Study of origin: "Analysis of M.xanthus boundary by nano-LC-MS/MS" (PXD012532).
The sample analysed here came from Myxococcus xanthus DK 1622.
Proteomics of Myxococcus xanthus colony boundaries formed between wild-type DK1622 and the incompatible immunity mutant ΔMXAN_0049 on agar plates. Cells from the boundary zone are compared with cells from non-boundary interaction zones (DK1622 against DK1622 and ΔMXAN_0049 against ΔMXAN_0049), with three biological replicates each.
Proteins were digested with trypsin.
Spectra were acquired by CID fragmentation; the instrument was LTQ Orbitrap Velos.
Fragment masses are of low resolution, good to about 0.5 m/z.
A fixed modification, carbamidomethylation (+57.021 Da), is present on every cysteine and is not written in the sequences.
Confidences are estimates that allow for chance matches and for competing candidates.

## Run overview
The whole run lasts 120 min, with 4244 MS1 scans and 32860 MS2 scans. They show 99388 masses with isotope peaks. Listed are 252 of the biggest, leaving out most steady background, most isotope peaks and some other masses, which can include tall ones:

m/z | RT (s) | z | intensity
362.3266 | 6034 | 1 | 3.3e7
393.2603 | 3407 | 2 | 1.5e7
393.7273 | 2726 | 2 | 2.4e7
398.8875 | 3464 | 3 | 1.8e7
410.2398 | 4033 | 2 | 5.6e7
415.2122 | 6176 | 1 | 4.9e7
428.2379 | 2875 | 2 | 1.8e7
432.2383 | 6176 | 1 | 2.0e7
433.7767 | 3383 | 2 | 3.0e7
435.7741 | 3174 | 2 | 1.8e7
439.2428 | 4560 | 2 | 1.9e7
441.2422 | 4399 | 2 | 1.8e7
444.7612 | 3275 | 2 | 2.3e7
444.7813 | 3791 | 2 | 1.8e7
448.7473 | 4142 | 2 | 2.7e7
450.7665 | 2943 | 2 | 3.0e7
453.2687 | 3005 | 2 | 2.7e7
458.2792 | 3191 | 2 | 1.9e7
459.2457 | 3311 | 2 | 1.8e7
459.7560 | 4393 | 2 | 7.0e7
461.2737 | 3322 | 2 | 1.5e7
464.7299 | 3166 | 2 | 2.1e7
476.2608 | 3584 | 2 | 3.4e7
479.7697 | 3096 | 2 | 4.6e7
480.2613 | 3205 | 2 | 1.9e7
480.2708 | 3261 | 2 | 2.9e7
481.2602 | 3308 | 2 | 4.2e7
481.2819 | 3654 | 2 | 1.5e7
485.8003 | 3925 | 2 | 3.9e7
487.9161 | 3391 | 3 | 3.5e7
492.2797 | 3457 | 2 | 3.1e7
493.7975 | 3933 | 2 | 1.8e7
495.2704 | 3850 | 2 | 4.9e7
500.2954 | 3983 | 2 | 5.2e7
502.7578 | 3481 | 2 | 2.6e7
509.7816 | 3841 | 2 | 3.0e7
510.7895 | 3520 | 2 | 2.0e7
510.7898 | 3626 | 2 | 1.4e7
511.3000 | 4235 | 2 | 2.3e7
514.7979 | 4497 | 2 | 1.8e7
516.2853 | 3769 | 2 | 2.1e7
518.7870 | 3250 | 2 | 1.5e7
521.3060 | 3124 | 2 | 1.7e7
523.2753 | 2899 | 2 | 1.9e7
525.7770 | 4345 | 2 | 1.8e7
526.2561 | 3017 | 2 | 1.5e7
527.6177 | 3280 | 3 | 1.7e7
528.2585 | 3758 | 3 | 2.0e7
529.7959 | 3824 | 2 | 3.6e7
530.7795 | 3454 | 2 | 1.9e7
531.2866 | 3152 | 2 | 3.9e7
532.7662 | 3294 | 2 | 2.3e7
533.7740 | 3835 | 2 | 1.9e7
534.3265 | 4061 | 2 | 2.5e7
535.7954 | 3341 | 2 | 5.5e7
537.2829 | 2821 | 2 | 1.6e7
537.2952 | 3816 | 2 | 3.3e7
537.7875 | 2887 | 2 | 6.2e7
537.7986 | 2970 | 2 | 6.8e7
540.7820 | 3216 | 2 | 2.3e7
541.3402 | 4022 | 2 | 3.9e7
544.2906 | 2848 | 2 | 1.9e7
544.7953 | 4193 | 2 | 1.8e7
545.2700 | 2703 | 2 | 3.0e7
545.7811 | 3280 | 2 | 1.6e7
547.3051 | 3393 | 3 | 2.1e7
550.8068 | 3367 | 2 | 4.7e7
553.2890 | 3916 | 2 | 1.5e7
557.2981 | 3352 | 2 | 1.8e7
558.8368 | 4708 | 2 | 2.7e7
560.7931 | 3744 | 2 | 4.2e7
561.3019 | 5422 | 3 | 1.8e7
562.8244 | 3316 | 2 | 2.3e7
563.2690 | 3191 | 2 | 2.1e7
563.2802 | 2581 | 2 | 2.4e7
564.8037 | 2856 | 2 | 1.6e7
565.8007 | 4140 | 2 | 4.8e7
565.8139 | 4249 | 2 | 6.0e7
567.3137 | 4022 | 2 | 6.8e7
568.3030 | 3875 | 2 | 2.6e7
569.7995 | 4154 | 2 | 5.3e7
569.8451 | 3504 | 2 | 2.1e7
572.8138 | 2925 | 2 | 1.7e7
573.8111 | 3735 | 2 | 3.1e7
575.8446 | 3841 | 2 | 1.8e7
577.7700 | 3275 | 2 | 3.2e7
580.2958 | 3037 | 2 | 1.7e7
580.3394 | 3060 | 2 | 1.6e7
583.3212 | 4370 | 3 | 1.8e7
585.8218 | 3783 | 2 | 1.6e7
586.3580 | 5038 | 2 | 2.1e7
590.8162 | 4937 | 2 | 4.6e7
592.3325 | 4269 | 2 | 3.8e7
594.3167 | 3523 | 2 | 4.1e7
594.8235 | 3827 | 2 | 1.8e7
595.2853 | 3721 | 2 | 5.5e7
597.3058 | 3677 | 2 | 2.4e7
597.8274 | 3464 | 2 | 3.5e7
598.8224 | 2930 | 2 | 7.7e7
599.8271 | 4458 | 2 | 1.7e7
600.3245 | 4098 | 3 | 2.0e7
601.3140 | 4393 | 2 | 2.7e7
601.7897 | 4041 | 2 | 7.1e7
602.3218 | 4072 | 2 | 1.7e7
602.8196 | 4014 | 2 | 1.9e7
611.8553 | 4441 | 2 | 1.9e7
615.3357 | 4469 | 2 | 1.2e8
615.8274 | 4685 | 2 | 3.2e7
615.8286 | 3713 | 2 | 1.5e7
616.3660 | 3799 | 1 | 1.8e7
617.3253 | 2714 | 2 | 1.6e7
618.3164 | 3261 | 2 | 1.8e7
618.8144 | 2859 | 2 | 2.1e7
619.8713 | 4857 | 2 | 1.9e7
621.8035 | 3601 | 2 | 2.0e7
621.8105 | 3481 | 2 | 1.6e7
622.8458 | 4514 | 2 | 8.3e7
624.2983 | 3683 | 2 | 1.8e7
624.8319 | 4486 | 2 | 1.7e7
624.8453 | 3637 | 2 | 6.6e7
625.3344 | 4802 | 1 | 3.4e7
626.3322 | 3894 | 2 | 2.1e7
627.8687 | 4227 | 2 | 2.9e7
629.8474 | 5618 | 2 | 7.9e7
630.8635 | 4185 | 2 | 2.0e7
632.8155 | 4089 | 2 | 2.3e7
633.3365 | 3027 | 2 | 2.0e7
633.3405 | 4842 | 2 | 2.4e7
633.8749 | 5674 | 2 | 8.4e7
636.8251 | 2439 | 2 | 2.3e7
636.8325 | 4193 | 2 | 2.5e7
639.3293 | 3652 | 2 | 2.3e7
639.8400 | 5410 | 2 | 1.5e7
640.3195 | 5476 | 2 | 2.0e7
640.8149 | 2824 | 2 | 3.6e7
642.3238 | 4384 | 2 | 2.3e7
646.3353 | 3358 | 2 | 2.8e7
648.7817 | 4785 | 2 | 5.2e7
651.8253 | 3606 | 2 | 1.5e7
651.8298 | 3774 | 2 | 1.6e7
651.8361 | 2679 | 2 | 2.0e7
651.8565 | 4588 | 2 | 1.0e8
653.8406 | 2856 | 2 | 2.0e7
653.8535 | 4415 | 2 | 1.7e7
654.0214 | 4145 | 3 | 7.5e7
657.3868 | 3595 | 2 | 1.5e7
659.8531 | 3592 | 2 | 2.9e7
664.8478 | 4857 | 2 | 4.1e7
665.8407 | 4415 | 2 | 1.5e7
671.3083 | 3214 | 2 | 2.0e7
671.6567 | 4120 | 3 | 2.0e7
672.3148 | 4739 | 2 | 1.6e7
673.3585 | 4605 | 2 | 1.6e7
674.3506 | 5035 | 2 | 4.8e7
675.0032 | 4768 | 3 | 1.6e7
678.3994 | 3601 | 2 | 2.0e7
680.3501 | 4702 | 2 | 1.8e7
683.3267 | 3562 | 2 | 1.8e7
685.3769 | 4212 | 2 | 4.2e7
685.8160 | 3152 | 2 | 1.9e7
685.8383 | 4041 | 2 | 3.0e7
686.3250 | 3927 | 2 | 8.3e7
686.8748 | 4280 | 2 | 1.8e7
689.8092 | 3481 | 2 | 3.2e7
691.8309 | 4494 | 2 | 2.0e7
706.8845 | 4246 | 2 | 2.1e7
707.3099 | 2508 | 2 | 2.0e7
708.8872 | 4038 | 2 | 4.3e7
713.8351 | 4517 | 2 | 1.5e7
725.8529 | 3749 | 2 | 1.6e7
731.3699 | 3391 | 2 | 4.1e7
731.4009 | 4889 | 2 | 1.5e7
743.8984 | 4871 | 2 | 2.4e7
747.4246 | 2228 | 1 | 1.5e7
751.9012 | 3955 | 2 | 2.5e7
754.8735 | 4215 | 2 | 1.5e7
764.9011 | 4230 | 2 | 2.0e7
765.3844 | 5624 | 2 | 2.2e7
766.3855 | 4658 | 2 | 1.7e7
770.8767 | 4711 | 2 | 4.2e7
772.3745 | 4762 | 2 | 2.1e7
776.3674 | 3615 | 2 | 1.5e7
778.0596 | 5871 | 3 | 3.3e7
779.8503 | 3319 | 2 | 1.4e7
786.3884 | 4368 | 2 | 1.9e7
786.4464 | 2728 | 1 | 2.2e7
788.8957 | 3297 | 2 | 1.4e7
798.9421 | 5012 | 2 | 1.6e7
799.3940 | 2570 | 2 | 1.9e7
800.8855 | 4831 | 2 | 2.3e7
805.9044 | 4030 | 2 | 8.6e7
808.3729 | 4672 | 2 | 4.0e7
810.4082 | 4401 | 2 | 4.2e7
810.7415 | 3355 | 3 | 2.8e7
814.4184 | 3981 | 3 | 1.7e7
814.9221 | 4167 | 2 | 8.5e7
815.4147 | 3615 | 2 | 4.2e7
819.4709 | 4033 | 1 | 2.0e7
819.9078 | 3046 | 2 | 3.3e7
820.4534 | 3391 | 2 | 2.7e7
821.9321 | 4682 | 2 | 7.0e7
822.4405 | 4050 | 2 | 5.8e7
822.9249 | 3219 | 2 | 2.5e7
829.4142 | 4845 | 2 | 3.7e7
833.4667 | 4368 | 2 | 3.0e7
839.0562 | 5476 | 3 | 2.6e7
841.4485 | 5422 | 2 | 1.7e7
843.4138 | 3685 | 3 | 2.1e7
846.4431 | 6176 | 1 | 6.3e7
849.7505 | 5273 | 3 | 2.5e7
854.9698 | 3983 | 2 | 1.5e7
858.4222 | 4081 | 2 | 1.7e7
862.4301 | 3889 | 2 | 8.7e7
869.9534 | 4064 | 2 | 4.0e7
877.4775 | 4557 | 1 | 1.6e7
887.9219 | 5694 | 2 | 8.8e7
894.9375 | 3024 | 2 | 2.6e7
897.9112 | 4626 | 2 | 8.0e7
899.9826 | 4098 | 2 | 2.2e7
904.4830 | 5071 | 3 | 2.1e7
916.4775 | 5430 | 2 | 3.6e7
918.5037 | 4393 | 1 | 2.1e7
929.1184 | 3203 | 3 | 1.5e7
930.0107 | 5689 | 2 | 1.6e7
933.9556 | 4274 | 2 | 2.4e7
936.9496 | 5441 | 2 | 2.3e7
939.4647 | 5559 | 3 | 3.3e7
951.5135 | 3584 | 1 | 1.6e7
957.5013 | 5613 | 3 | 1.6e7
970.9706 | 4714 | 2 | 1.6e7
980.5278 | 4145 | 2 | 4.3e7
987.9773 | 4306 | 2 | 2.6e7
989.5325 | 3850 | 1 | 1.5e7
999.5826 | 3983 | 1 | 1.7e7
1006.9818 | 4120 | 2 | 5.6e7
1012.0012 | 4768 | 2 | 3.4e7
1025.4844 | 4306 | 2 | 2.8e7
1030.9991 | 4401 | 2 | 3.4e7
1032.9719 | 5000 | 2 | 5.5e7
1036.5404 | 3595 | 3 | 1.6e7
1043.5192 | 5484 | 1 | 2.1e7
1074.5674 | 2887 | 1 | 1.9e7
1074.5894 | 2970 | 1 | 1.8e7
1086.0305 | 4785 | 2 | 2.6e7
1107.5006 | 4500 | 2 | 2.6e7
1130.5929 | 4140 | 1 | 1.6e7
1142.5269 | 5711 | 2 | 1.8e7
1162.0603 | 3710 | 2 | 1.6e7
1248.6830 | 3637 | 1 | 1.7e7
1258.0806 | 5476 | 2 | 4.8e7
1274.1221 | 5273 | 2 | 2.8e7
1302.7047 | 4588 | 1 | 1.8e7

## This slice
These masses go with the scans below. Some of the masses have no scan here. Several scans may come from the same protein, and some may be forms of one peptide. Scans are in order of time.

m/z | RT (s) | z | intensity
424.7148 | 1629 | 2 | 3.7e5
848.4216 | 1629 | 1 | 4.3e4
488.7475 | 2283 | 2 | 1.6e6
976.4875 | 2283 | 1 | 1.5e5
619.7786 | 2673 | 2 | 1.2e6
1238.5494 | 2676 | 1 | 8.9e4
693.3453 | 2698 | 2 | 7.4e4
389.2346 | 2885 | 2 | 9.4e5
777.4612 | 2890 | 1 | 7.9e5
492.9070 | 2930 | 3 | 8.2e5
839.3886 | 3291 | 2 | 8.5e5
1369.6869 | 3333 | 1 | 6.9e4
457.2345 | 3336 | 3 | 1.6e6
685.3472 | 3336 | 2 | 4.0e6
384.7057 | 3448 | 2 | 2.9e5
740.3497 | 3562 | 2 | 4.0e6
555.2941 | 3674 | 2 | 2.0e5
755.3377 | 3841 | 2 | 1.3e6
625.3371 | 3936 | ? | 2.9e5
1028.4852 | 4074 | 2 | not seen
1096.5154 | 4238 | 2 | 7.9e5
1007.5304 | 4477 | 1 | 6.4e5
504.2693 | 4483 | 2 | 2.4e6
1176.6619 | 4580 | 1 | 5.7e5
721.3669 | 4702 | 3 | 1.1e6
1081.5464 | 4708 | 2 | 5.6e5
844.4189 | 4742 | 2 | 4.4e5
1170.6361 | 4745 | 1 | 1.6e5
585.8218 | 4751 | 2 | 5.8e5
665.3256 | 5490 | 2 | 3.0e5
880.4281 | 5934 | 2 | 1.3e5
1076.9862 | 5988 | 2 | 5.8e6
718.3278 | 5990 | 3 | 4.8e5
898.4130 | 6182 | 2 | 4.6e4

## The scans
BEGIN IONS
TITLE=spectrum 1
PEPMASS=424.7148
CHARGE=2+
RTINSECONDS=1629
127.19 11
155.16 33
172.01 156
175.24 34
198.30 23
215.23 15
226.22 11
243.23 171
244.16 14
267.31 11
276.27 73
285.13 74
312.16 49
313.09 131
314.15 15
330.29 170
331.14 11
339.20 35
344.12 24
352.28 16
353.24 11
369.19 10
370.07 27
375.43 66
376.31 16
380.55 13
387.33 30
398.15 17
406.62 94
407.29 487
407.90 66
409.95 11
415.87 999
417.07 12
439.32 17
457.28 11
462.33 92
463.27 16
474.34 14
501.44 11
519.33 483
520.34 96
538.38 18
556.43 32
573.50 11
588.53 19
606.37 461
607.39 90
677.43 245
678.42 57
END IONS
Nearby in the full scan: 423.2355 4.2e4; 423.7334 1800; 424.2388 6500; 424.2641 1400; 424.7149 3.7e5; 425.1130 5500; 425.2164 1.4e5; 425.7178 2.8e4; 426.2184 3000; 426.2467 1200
Matches: {"GNASGSVTR": "secure, 99%"}
Peak labels:
mz,ion
155.16,b2-NH3
172.01,b2
175.24,y1
243.23,b3
276.27,y2
312.16,b4-H2O
330.29,b4
339.20,y7²⁺
375.43,y3
376.31,y3 M+1
387.33,b5
415.87,p-H2O²⁺
462.33,y4
463.27,y4 M+1
519.33,y5
520.34,y5 M+1
556.43,b7-NH3
606.37,y6
607.39,y6 M+1
677.43,y7
678.42,y7 M+1

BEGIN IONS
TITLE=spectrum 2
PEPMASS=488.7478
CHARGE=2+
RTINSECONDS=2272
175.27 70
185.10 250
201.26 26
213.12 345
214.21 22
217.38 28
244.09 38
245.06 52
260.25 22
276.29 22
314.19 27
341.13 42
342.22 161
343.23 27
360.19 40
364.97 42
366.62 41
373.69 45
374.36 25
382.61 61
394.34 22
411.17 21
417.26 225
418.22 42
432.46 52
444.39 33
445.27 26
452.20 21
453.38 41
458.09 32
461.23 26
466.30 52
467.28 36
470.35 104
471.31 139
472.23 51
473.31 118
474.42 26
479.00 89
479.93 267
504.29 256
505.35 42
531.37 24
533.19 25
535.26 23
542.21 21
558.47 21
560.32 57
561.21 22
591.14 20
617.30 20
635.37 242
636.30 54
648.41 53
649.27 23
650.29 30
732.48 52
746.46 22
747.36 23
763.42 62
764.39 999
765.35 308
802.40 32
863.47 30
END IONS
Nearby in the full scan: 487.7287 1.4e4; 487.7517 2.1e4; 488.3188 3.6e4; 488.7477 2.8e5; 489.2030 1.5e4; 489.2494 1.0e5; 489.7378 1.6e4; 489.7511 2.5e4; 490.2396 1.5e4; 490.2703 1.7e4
Matches: {"LVEMSGGQR": "secure, 99%"}
Peak labels:
mz,ion
175.27,y1
185.10,a2
213.12,b2
314.19,a3
342.22,b3
360.19,y3
417.26,y4
418.22,y4 M+1
473.31,b4
474.42,b4 M+1
479.93,p-H2O²⁺
504.29,y5
505.35,y5 M+1
542.21,b5-H2O
560.32,b5
561.21,b5 M+1
635.37,y6
636.30,y6 M+1
746.46,y7-H2O
747.36,y7-NH3
764.39,y7
765.35,y7 M+1
802.40,b8
863.47,y8

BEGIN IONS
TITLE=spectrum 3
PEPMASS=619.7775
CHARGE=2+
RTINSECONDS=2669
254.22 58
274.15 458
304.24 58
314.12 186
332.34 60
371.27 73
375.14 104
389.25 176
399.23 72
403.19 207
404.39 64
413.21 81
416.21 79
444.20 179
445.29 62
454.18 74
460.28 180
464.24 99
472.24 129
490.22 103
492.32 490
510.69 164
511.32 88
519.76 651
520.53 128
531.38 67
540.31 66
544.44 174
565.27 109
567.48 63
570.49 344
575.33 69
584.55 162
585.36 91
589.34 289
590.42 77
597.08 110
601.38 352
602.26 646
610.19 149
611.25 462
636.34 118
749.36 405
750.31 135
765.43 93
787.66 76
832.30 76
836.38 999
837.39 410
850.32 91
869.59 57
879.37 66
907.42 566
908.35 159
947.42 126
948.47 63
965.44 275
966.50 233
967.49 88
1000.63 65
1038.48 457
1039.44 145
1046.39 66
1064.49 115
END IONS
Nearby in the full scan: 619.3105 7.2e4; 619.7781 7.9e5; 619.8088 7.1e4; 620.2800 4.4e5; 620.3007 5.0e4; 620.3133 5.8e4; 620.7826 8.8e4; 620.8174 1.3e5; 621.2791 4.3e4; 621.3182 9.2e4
Matches: {"VTMASCEADVR": "secure, 99%"}
Peak labels:
mz,ion
274.15,y2
304.24,a3
314.12,b3-H2O
332.34,b3
371.27,y3-H2O
375.14,a4 or y6²⁺
389.25,y3
403.19,b4
454.18,y8²⁺
460.28,y4
472.24,b5-H2O
490.22,b5
519.76,y9²⁺
570.49,y10²⁺
589.34,y5
590.42,y5 M+1
749.36,y6
750.31,y6 M+1
832.30,b8-H2O
836.38,y7
837.39,y7 M+1
850.32,b8
907.42,y8
908.35,y8 M+1
947.42,b9-H2O
948.47,b9-H2O M+1
965.44,b9
1038.48,y9
1039.44,y9 M+1
1046.39,b10-H2O
1064.49,b10

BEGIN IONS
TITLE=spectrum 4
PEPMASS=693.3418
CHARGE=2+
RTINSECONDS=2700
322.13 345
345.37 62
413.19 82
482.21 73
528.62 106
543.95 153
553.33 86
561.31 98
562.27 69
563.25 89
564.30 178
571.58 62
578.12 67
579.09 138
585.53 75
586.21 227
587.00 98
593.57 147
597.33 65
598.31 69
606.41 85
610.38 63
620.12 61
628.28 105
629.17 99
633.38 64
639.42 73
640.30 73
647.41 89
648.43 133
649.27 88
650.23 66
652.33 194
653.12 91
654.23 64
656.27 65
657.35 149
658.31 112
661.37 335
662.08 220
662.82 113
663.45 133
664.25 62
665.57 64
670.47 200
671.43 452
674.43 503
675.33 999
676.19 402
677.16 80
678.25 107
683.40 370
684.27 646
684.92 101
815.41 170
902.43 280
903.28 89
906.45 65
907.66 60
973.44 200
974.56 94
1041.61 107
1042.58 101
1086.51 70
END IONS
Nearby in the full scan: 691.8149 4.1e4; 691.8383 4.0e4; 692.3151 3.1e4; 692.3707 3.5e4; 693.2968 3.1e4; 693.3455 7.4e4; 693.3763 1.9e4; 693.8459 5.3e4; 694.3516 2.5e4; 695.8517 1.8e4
Matches: {"EAVLASGM[Oxidation]EHGLR": "secure, 99%"}
Peak labels:
mz,ion
345.37,y3
413.19,b4
482.21,y4
543.95,y10²⁺
553.33,b6-H2O
610.38,b7-H2O
628.28,b7
684.27,p-H2O²⁺
815.41,y7
902.43,y8
903.28,y8 M+1
973.44,y9
974.56,y9 M+1
1041.61,b10
1086.51,y10

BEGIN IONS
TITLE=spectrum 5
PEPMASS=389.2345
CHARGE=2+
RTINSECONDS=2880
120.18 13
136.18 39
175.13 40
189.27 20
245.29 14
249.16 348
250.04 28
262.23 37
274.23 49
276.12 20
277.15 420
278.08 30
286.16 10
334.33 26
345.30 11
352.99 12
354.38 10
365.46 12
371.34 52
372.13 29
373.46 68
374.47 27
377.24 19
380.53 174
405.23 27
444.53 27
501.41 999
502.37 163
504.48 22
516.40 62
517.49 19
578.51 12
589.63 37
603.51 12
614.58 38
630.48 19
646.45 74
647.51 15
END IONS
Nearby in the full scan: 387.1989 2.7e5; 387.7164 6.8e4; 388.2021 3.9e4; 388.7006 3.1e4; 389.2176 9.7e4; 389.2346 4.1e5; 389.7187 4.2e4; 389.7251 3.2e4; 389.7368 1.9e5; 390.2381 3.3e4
Matches: {"YLGAVVR": "secure, 99%"}
Peak labels:
mz,ion
175.13,y1
249.16,a2
274.23,y2
277.15,b2
334.33,b3
373.46,y3
380.53,p-H2O²⁺
405.23,b4
444.53,y4
501.41,y5
502.37,y5 M+1
504.48,b5
614.58,y6

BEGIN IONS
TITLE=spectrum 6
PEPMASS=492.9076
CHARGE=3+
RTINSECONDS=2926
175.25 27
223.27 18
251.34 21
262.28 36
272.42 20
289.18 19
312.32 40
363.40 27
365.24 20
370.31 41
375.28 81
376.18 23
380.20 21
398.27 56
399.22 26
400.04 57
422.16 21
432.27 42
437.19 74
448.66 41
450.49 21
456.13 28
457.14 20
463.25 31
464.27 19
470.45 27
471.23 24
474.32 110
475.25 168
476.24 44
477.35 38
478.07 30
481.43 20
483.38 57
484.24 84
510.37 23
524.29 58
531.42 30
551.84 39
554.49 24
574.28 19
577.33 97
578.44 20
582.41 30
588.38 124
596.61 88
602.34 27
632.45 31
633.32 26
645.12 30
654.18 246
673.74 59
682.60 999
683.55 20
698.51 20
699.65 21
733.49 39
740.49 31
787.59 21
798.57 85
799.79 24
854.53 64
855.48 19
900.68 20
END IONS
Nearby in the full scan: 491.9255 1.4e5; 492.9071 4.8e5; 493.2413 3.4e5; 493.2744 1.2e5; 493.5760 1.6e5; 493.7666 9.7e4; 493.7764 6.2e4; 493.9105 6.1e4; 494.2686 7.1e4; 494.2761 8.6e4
Matches: {"IGDTHVGGYSDLSR": "secure, 99%"}
Peak labels:
mz,ion
175.25,y1
262.28,y2
375.28,y3
376.18,y3 M+1
524.29,b5
551.84,b11²⁺
577.33,y5
578.44,y5 M+1
596.61,y11²⁺
654.18,y12²⁺
682.60,y13²⁺
740.49,y6
854.53,y8
855.48,y8 M+1

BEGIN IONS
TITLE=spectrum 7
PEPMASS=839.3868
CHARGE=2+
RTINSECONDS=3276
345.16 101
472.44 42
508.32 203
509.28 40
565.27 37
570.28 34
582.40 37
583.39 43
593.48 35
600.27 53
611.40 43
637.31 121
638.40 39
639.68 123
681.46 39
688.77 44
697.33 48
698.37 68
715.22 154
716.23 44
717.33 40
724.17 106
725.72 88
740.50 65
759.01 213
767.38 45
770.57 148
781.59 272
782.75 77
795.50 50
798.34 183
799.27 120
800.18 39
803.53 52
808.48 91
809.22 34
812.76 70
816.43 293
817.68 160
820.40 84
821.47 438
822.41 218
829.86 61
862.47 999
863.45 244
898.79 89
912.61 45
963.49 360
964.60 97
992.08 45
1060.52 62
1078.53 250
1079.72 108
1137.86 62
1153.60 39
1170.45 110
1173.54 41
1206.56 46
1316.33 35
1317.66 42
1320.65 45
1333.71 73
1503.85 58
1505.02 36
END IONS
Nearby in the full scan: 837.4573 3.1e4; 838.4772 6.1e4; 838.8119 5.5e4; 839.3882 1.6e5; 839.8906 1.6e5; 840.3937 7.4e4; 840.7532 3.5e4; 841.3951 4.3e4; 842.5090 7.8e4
Matches: {"IDENQDTPQEYGIR": "secure, 99%"}
Peak labels:
mz,ion
345.16,y3
508.32,y4
509.28,y4 M+1
600.27,b5
637.31,y5
638.40,y5 M+1
697.33,b6-H2O
698.37,b6-NH3
715.22,b6
716.23,b6 M+1
725.72,y12²⁺
798.34,b7-H2O
816.43,b7
862.47,y7
863.45,y7 M+1
963.49,y8
964.60,y8 M+1
1060.52,y9-H2O
1078.53,y9
1079.72,y9 M+1
1153.60,b10-NH3
1170.45,b10
1206.56,y10
1320.65,y11

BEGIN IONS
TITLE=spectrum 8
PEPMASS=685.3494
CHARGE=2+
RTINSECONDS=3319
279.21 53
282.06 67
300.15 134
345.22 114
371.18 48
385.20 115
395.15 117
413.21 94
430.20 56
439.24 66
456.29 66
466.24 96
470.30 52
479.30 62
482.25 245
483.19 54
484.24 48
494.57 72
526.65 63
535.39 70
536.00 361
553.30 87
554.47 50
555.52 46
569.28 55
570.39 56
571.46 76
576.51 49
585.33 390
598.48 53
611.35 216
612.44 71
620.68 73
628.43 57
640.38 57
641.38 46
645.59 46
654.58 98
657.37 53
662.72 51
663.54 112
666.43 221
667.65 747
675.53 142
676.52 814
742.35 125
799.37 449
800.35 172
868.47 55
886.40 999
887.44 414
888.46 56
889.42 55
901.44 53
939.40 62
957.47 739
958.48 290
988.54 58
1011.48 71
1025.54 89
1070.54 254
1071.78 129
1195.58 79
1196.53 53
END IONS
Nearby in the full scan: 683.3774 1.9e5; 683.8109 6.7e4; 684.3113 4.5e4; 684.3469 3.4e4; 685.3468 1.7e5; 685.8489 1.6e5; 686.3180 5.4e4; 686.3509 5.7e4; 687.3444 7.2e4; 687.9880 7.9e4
Against scan 4, this peptide measures about 15.98 Da lighter. Shared peaks include scan 4's b4, b7, y3 and y4. Moved by the same mass: scan 4's b10 to 1025.54, y7 to 799.37, y8 to 886.40, y9 to 957.47, y10 to 1070.54.
Matches: {"EAVLASGMEHGLR": "secure, 99%"}
Peak labels:
mz,ion
282.06,b3-H2O
300.15,b3
345.22,y3
385.20,a4
395.15,b4-H2O
413.21,b4
456.29,a5
466.24,b5-H2O
479.30,y9²⁺
482.25,y4
483.19,y4 M+1
484.24,b5
536.00,y10²⁺
553.30,b6-H2O
585.33,y11²⁺
611.35,y5
612.44,y5 M+1
628.43,b7
676.52,p-H2O²⁺
742.35,y6
799.37,y7
800.35,y7 M+1
868.47,y8-H2O
886.40,y8
887.44,y8 M+1
939.40,y9-H2O
957.47,y9
958.48,y9 M+1
1025.54,b10
1070.54,y10
1195.58,b12
1196.53,b12 M+1

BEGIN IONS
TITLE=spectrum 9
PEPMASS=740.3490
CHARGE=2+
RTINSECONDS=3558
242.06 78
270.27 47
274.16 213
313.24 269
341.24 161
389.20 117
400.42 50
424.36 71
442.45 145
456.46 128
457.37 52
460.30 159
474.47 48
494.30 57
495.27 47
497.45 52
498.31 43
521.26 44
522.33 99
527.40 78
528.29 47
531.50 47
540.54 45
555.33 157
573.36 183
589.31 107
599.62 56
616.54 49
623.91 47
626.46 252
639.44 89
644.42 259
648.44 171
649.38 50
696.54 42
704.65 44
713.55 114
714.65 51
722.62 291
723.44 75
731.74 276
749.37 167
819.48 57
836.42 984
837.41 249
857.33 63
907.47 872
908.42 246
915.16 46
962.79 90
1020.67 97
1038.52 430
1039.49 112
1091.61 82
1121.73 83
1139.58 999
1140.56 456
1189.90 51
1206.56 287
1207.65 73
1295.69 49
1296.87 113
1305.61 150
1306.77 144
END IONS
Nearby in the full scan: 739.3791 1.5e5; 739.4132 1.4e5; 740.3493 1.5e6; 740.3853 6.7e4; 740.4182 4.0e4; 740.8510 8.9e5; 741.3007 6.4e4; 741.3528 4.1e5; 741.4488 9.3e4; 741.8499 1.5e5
Compared with scan 3, this peptide measures about 241.14 Da heavier. The peaks in common include scan 3's y2, y3, y4, y5, y6, y7, y8 and y9. Shifted by that mass: scan 3's b3 to 573.36 (b6 here), b4 to 644.42 (b7 here), b8 to 1091.61 (b11 here), b9 to 1206.56 (b12 here), b10 to 1305.61 (b13 here).
Matches: {"ALGVTMASCEADVR": "secure, 99%"}
Peak labels:
mz,ion
242.06,b3
274.16,y2
313.24,a4
341.24,b4
389.20,y3
424.36,b5-H2O
442.45,b5
460.30,y4
555.33,b6-H2O
573.36,b6
589.31,y5
626.46,b7-H2O
639.44,y12-H2O²⁺
644.42,b7
648.44,y12²⁺
749.37,y6
819.48,y7-NH3
836.42,y7
837.41,y7 M+1
907.47,y8
908.42,y8 M+1
1038.52,y9
1039.49,y9 M+1
1091.61,b11
1139.58,y10
1140.56,y10 M+1
1206.56,b12
1207.65,b12 M+1
1295.69,y12
1305.61,b13
1306.77,b13 M+1

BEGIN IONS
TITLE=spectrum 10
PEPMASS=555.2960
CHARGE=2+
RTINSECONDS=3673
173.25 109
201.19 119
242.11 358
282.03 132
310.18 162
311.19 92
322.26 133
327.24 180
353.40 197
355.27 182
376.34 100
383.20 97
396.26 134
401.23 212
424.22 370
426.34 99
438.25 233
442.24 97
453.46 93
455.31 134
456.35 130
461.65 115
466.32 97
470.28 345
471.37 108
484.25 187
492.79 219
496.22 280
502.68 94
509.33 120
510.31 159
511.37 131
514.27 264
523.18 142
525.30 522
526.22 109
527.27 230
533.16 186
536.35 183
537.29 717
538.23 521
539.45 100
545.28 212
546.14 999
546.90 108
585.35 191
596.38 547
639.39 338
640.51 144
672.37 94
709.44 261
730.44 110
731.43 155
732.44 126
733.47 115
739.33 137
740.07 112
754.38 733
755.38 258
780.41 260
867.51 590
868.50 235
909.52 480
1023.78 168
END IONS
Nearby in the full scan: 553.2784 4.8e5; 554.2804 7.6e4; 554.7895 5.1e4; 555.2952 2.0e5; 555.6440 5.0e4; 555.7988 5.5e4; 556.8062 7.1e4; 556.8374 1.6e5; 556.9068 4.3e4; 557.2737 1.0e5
Matches: {"SIEALASQYK": "secure, 99%"}
Peak labels:
mz,ion
173.25,a2
201.19,b2
310.18,y2
355.27,y6²⁺
383.20,b4-H2O
401.23,b4
438.25,y3
455.31,y8²⁺
496.22,b5-H2O
514.27,b5
525.30,y4
526.22,y4 M+1
546.14,p-H2O²⁺
585.35,b6
596.38,y5
672.37,b7
709.44,y6
780.41,y7
909.52,y8

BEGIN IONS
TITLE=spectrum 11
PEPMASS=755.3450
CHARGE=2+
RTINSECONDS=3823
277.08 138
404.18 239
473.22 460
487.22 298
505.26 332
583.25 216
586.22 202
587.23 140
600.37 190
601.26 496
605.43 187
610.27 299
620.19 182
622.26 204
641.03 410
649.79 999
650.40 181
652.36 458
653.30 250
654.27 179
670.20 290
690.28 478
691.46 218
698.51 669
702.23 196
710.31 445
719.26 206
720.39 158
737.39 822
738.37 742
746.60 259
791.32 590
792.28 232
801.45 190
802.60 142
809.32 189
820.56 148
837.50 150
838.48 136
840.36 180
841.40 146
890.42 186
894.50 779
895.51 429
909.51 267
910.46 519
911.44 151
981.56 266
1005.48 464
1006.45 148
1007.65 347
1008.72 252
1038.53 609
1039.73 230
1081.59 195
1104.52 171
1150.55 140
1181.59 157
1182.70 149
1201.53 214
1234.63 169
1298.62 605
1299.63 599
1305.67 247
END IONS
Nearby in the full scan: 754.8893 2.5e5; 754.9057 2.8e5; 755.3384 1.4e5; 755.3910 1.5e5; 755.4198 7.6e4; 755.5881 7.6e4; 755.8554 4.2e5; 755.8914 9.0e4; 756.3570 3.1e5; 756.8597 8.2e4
Matches: {"FEEVDVTGDDDLR": "probable, 90%"}
Peak labels:
mz,ion
277.08,b2
487.22,b4-H2O
505.26,b4
620.19,b5
690.28,y6
691.46,y6 M+1
719.26,b6
746.60,p-H2O²⁺
791.32,y7
792.28,y7 M+1
820.56,b7
890.42,y8
1005.48,y9
1006.45,y9 M+1
1104.52,y10

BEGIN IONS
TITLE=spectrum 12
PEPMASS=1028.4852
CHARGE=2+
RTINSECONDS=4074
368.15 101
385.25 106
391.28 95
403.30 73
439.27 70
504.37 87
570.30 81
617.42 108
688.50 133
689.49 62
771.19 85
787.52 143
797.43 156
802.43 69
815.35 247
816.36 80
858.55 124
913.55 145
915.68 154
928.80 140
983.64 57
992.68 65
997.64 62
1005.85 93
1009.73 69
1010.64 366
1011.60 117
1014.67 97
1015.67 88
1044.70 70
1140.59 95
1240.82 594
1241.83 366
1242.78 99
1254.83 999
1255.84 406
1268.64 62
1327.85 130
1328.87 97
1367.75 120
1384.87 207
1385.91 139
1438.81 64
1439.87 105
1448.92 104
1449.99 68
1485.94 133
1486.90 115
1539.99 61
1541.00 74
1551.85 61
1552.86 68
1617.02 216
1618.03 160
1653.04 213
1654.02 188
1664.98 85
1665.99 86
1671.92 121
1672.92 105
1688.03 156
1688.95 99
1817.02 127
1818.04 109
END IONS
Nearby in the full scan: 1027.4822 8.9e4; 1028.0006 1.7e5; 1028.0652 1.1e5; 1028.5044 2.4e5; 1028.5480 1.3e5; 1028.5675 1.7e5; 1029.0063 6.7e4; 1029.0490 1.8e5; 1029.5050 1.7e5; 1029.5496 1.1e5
Matches: {"THESDTGSPEVQVALLSER as its M+1 isotope": "probable, 90%"}
Peak labels:
mz,ion
368.15,b3
391.28,y3
504.37,y4
570.30,b5
617.42,y5
688.50,y6
689.49,y6 M+1
787.52,y7
797.43,b8-H2O
815.35,b8
816.36,b8 M+1
915.68,y8
997.64,y9-NH3
1014.67,y9
1140.59,b11
1240.82,y11
1241.83,y11 M+1
1268.64,b12
1327.85,y12
1328.87,y12 M+1
1367.75,b13
1384.87,y13
1385.91,y13 M+1
1438.81,b14
1485.94,y14
1486.90,y14 M+1
1551.85,b15
1552.86,b15 M+1
1664.98,b16
1665.99,b16 M+1
1688.03,y16
1688.95,y16 M+1
1817.02,y17
1818.04,y17 M+1

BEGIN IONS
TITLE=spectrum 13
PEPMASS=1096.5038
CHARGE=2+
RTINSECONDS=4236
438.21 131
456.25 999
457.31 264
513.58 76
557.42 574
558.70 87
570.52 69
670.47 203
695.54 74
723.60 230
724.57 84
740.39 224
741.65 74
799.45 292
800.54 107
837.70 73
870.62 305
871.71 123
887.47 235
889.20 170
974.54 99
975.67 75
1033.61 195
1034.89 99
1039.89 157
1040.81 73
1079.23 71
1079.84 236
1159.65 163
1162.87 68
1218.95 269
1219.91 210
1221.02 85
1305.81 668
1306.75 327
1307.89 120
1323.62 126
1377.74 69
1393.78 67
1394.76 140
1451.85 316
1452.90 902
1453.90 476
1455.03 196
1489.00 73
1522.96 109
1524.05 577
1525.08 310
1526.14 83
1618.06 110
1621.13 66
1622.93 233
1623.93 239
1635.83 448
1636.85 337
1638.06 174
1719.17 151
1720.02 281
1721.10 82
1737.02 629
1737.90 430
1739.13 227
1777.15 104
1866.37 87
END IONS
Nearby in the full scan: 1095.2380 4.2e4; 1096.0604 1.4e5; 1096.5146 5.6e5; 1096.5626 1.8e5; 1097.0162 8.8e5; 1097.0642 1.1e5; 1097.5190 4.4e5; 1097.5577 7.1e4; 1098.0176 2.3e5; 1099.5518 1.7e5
Matches: {"NPDGGEVAFSGQYAEITPPSR": "probable, 90%"}
Peak labels:
mz,ion
438.21,y4-H2O
456.25,y4
457.31,y4 M+1
557.42,y5
570.52,b6
670.47,y6
723.60,b8-NH3
724.57,b8-NH3 M+1
740.39,b8
799.45,y7
800.54,y7 M+1
870.62,y8
871.71,y8 M+1
887.47,b9
974.54,b10
975.67,b10 M+1
1033.61,y9
1039.89,y20²⁺
1159.65,b12
1218.95,y11
1219.91,y11 M+1
1305.81,y12
1306.75,y12 M+1
1393.78,b14
1452.90,y13
1453.90,y13 M+1
1522.96,b15
1524.05,y14
1525.08,y14 M+1
1622.93,y15
1623.93,y15 M+1
1635.83,b16
1636.85,b16 M+1
1737.02,b17
1737.90,b17 M+1

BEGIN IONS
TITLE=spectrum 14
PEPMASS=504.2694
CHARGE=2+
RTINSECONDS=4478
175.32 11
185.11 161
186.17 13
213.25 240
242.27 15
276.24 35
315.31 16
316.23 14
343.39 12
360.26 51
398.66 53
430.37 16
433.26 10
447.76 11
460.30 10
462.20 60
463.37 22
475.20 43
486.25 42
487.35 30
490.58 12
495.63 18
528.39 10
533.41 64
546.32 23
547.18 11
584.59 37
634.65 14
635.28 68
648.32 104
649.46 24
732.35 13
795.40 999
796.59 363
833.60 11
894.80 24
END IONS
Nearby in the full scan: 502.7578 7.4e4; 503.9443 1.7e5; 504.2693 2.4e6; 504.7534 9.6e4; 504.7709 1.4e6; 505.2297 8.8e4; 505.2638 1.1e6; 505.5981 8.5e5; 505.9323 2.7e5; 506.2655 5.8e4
Matches: {"IVFDAWTR": "secure, 99%"}
Peak labels:
mz,ion
185.11,a2
213.25,b2
276.24,y2
360.26,b3
462.20,y3
463.37,y3 M+1
475.20,b4
533.41,y4
546.32,b5
547.18,b5 M+1
648.32,y5
649.46,y5 M+1
795.40,y6
796.59,y6 M+1

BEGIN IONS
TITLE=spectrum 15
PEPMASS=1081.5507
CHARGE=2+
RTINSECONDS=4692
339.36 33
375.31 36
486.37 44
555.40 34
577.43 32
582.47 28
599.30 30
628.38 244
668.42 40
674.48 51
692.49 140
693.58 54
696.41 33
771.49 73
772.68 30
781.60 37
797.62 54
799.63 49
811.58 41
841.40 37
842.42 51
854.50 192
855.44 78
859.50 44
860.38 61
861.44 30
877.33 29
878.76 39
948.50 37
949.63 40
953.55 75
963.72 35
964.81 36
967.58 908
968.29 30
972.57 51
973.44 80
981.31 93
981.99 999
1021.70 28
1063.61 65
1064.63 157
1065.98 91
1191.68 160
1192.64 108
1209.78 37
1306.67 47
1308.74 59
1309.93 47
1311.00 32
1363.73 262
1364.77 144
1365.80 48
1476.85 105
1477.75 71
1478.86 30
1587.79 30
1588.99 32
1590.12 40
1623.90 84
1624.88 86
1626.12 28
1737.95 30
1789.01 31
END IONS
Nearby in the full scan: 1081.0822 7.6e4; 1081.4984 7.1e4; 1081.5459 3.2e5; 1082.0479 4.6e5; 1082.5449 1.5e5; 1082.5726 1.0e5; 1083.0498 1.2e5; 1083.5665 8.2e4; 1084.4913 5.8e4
Relative to scan 6, this peptide measures about 685.39 Da heavier. The peaks in common include that scan's y3, y5 and y8. Moved by the same mass: that scan's b5 to 1209.78 (b11 here).
Matches: {"TVPQIFIGDTHVGGYSDLSR": "secure, 99%"}
Peak labels:
mz,ion
375.31,y3
577.43,y5
668.42,b6-H2O
771.49,a7
781.60,b7-H2O
799.63,b7
854.50,y8
855.44,y8 M+1
1191.68,y11
1192.64,y11 M+1
1209.78,b11
1306.67,y12
1308.74,b12
1309.93,b12 M+1
1363.73,y13
1364.77,y13 M+1
1365.80,b13
1476.85,y14
1477.75,y14 M+1
1623.90,y15
1624.88,y15 M+1

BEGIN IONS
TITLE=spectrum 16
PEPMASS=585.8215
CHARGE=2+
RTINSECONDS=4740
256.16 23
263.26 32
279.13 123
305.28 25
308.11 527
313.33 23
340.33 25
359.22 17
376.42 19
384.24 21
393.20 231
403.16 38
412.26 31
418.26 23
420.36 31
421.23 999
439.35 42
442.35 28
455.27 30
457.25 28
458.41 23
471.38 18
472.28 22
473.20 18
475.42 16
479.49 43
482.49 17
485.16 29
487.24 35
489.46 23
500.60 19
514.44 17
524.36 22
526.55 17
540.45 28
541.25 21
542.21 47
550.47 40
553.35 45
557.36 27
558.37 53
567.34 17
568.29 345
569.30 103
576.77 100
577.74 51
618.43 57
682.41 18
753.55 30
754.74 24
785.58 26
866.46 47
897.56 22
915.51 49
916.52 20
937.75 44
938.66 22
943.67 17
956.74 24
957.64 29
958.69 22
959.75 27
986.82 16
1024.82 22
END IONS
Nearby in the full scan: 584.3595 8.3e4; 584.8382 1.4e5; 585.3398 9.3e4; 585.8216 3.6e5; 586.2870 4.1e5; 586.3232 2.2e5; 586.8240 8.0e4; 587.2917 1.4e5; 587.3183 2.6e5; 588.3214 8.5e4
Matches: {"AIAPSIEALASQ": "probable, 90%"}
Peak labels:
mz,ion
256.16,b3
305.28,y3
412.26,a5
418.26,y4
472.28,y5-NH3
489.46,y5
553.35,b6
576.77,p-H2O²⁺
618.43,y6
682.41,b7
753.55,b8
866.46,b9
897.56,y9-H2O
915.51,y9
916.52,y9 M+1
937.75,b10
938.66,b10 M+1
1024.82,b11

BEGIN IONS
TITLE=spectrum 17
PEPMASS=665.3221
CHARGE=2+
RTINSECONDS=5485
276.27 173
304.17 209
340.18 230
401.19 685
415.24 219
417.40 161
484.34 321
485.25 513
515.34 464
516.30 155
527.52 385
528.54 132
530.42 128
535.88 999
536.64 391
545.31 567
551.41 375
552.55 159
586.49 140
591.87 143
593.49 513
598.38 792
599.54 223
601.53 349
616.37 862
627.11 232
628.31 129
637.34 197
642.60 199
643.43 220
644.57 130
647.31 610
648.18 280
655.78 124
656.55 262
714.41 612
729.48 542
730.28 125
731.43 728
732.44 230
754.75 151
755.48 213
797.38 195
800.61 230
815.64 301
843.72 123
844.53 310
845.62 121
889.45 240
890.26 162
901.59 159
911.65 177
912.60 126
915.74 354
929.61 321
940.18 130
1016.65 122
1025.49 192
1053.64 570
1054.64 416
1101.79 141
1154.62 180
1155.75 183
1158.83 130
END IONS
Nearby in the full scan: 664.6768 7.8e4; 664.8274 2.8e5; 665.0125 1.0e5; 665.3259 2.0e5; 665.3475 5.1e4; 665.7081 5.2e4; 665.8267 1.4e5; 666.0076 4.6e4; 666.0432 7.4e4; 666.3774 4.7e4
Matches: {"DLWDALTNPER": "secure, 99%"}
Peak labels:
mz,ion
304.17,y2
401.19,y3
415.24,b3
515.34,y4
516.30,y4 M+1
530.42,b4
551.41,y9²⁺
601.53,b5
616.37,y5
656.55,p-H2O²⁺
714.41,b6
729.48,y6
797.38,b7-H2O
800.61,y7
815.64,b7
911.65,b8-H2O
912.60,b8-H2O M+1
915.74,y8
929.61,b8
1101.79,y9
1155.75,b10

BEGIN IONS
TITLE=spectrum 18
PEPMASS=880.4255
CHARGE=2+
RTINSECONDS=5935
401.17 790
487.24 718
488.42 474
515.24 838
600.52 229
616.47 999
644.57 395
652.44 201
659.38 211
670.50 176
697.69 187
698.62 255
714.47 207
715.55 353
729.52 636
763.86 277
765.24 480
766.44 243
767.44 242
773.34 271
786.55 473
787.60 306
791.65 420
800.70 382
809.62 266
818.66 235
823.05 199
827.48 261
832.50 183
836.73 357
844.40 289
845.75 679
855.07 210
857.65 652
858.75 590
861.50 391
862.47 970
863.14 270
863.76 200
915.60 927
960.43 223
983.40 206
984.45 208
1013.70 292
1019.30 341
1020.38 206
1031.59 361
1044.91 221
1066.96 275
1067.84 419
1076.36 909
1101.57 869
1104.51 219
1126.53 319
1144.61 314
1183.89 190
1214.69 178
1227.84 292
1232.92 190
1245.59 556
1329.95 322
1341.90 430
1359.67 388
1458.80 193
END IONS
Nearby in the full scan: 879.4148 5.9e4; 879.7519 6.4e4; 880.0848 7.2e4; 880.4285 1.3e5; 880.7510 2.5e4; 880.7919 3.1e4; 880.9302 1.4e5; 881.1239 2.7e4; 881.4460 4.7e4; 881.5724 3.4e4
Compared with scan 17, the neutral mass is about 430.21 Da heavier. Shared peaks include that scan's y4, y5, y6, y7, y8 and y9. Shifted by that mass: scan 17's b4 to 960.43 (b8 here), b5 to 1031.59 (b9 here), b6 to 1144.61 (b10 here), b7 to 1245.59 (b11 here), b8 to 1359.67 (b12 here).
Matches: {"TTVEDLWDALTNPER": "secure, 99%"}
Peak labels:
mz,ion
401.17,y3 or y7²⁺
515.24,y4
616.47,y5
659.38,b6
729.52,y6
800.70,y7
827.48,b7-H2O
915.60,y8
960.43,b8
1013.70,b9-H2O
1031.59,b9
1101.57,y9
1144.61,b10
1214.69,y10
1227.84,b11-H2O
1245.59,b11
1329.95,y11
1359.67,b12
1458.80,y12

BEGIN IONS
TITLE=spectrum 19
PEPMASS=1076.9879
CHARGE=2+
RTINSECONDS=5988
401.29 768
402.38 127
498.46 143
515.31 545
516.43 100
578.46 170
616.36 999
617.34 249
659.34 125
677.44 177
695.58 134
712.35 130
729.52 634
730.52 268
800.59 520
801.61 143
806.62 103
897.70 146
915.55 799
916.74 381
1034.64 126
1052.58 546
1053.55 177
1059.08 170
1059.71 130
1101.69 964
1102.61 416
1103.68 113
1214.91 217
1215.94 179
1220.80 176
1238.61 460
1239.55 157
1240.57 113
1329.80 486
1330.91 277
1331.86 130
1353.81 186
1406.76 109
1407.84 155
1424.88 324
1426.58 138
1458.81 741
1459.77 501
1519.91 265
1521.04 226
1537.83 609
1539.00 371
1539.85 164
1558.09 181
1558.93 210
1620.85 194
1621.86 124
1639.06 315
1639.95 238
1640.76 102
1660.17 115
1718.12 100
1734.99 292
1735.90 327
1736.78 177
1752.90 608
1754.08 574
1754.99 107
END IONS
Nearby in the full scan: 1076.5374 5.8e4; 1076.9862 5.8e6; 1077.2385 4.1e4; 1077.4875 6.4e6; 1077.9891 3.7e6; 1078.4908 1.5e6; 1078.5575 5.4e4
Against scan 18, the neutral mass is about 393.12 Da heavier. Recurring here: scan 18's y4, y5, y6, y7, y8, y9, y11 and y12. Moved by the same mass: that scan's b6 to 1052.58 (b9 here), b8 to 1353.81 (b11 here), b10 to 1537.83 (b13 here), b12 to 1752.90 (b15 here).
Matches: {"DYDTTVEDLWDALTNPER": "secure, 99%"}
Peak labels:
mz,ion
401.29,y3
402.38,y3 M+1
515.31,y4
516.43,y4 M+1
578.46,b5-H2O
616.36,y5
617.34,y5 M+1
677.44,b6-H2O
729.52,y6
730.52,y6 M+1
800.59,y7
801.61,y7 M+1
915.55,y8
916.74,y8 M+1
1034.64,b9-H2O
1052.58,b9
1053.55,b9 M+1
1101.69,y9
1102.61,y9 M+1
1238.61,b10
1239.55,b10 M+1
1329.80,y11
1330.91,y11 M+1
1353.81,b11
1406.76,b12-H2O
1458.81,y12
1459.77,y12 M+1
1537.83,b13
1539.00,b13 M+1
1620.85,b14-H2O
1621.86,b14-H2O M+1
1752.90,b15
1754.08,b15 M+1

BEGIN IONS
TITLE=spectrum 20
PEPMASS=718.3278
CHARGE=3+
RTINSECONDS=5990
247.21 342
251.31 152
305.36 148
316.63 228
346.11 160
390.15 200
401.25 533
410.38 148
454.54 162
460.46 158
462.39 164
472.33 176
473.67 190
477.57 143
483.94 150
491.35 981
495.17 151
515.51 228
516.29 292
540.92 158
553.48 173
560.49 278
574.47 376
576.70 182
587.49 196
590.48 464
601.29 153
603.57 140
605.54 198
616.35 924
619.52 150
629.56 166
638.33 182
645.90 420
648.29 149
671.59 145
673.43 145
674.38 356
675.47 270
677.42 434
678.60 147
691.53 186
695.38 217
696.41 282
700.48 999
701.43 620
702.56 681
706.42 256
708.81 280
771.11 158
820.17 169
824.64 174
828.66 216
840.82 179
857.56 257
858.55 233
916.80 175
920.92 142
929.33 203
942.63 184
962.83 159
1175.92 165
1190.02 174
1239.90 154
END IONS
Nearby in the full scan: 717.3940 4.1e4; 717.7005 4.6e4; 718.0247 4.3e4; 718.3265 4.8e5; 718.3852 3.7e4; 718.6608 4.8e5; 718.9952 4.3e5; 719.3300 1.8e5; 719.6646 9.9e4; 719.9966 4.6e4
Matches: {"DYDTTVEDLWDALTNPER": "probable, 90%"}
Peak labels:
mz,ion
401.25,y3
495.17,b4
616.35,y5
677.42,b11²⁺
695.38,b6
820.17,b14²⁺

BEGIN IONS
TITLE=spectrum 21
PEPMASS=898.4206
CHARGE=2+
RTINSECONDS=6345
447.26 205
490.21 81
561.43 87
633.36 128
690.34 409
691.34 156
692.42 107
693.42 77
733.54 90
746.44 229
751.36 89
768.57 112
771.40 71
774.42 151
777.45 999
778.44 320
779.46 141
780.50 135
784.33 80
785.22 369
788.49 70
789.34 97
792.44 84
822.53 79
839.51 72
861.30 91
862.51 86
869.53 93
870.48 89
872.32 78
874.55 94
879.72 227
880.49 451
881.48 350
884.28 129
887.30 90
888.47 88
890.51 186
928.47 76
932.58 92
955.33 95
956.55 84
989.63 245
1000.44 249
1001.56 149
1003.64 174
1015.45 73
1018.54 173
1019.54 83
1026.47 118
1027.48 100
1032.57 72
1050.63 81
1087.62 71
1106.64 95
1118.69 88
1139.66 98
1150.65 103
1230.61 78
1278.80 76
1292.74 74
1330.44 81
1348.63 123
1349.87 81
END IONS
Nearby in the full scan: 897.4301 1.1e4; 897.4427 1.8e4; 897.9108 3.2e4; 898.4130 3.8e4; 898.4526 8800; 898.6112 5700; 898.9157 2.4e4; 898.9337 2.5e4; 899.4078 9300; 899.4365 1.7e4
Matches: {"AFITASSEGWGQADVTR": "probable, 90%"}
Peak labels:
mz,ion
490.21,y4
561.43,y5
746.44,y7
789.34,b8-H2O or y15²⁺
932.58,y8
989.63,y9
1032.57,b10-H2O
1050.63,b10
1118.69,y10
1292.74,y12

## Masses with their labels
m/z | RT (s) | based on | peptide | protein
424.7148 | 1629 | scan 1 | GNASGSVTR | Aha1 domain protein (Q1D0R6)
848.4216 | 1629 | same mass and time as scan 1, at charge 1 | GNASGSVTR | Aha1 domain protein (Q1D0R6)
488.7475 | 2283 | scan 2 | LVEMSGGQR | Glutaredoxin (Q1D2S0)
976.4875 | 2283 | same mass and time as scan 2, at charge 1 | LVEMSGGQR | Glutaredoxin (Q1D2S0)
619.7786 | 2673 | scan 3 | VTMASCEADVR | Activator of Hsp90 ATPase homologue 1/2-like C-terminal domain-containing protein (Q1CYX0)
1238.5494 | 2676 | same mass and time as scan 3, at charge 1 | VTMASCEADVR | Activator of Hsp90 ATPase homologue 1/2-like C-terminal domain-containing protein (Q1CYX0)
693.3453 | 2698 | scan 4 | EAVLASGM[Oxidation]EHGLR | Activator of Hsp90 ATPase homologue 1/2-like C-terminal domain-containing protein (Q1CYX0)
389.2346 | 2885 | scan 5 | YLGAVVR | Aha1 domain protein (Q1D0R6)
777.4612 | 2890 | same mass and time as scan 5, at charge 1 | YLGAVVR | Aha1 domain protein (Q1D0R6)
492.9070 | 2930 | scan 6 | IGDTHVGGYSDLSR | Glutaredoxin (Q1D2S0)
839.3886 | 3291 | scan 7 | IDENQDTPQEYGIR | trx
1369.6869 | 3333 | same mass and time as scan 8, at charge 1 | EAVLASGMEHGLR | Activator of Hsp90 ATPase homologue 1/2-like C-terminal domain-containing protein (Q1CYX0)
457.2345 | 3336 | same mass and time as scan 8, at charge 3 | EAVLASGMEHGLR | Activator of Hsp90 ATPase homologue 1/2-like C-terminal domain-containing protein (Q1CYX0)
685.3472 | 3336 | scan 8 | EAVLASGMEHGLR | Activator of Hsp90 ATPase homologue 1/2-like C-terminal domain-containing protein (Q1CYX0)
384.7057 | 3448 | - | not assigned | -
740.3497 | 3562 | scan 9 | ALGVTMASCEADVR | Activator of Hsp90 ATPase homologue 1/2-like C-terminal domain-containing protein (Q1CYX0)
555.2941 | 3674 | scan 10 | SIEALASQYK | trx
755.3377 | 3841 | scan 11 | FEEVDVTGDDDLR | Glutaredoxin (Q1D2S0)
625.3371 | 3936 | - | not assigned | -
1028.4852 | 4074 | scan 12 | THESDTGSPEVQVALLSER as its M+1 isotope | rpsO
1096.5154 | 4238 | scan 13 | NPDGGEVAFSGQYAEITPPSR | Activator of Hsp90 ATPase homologue 1/2-like C-terminal domain-containing protein (Q1CYX0)
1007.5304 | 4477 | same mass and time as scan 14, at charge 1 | IVFDAWTR | Activator of Hsp90 ATPase homologue 1/2-like C-terminal domain-containing protein (Q1CYX0)
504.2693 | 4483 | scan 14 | IVFDAWTR | Activator of Hsp90 ATPase homologue 1/2-like C-terminal domain-containing protein (Q1CYX0)
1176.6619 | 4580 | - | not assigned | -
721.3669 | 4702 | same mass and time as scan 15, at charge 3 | TVPQIFIGDTHVGGYSDLSR | Glutaredoxin (Q1D2S0)
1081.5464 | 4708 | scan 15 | TVPQIFIGDTHVGGYSDLSR | Glutaredoxin (Q1D2S0)
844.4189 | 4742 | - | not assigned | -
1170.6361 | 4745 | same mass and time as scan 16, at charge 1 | AIAPSIEALASQ | trx
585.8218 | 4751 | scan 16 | AIAPSIEALASQ | trx
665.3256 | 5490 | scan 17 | DLWDALTNPER | Aha1 domain protein (Q1D0R6)
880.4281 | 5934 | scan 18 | TTVEDLWDALTNPER | Aha1 domain protein (Q1D0R6)
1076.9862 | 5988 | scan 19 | DYDTTVEDLWDALTNPER | Aha1 domain protein (Q1D0R6)
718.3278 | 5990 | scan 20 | DYDTTVEDLWDALTNPER | Aha1 domain protein (Q1D0R6)
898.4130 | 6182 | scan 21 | AFITASSEGWGQADVTR | Aha1 domain protein (Q1D0R6)

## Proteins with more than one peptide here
- Scans 1, 5, 17, 18, 19, 20 and 21: 6 peptides of Aha1 domain protein (MXAN_5618, Q1D0R6). These scans cover residues 7-13, 33-50, 72-80 and 172-188 of its 219 residues.
- Scans 2, 6, 11 and 15: 4 peptides of Glutaredoxin (MXAN_4896, Q1D2S0). These scans cover residues 29-41 and 44-72 of its 85 residues.
- Scans 3, 4, 8, 9, 13 and 14: 5 peptides of Activator of Hsp90 ATPase homologue 1/2-like C-terminal domain-containing protein (MXAN_6276, Q1CYX0). These scans cover residues 35-42, 54-67, 78-98 and 142-154 of its 170 residues.
- Scans 7, 10 and 16: 3 peptides of Thioredoxin (trx, Q1D902). These scans cover residues 39-52 and 62-75 of its 110 residues.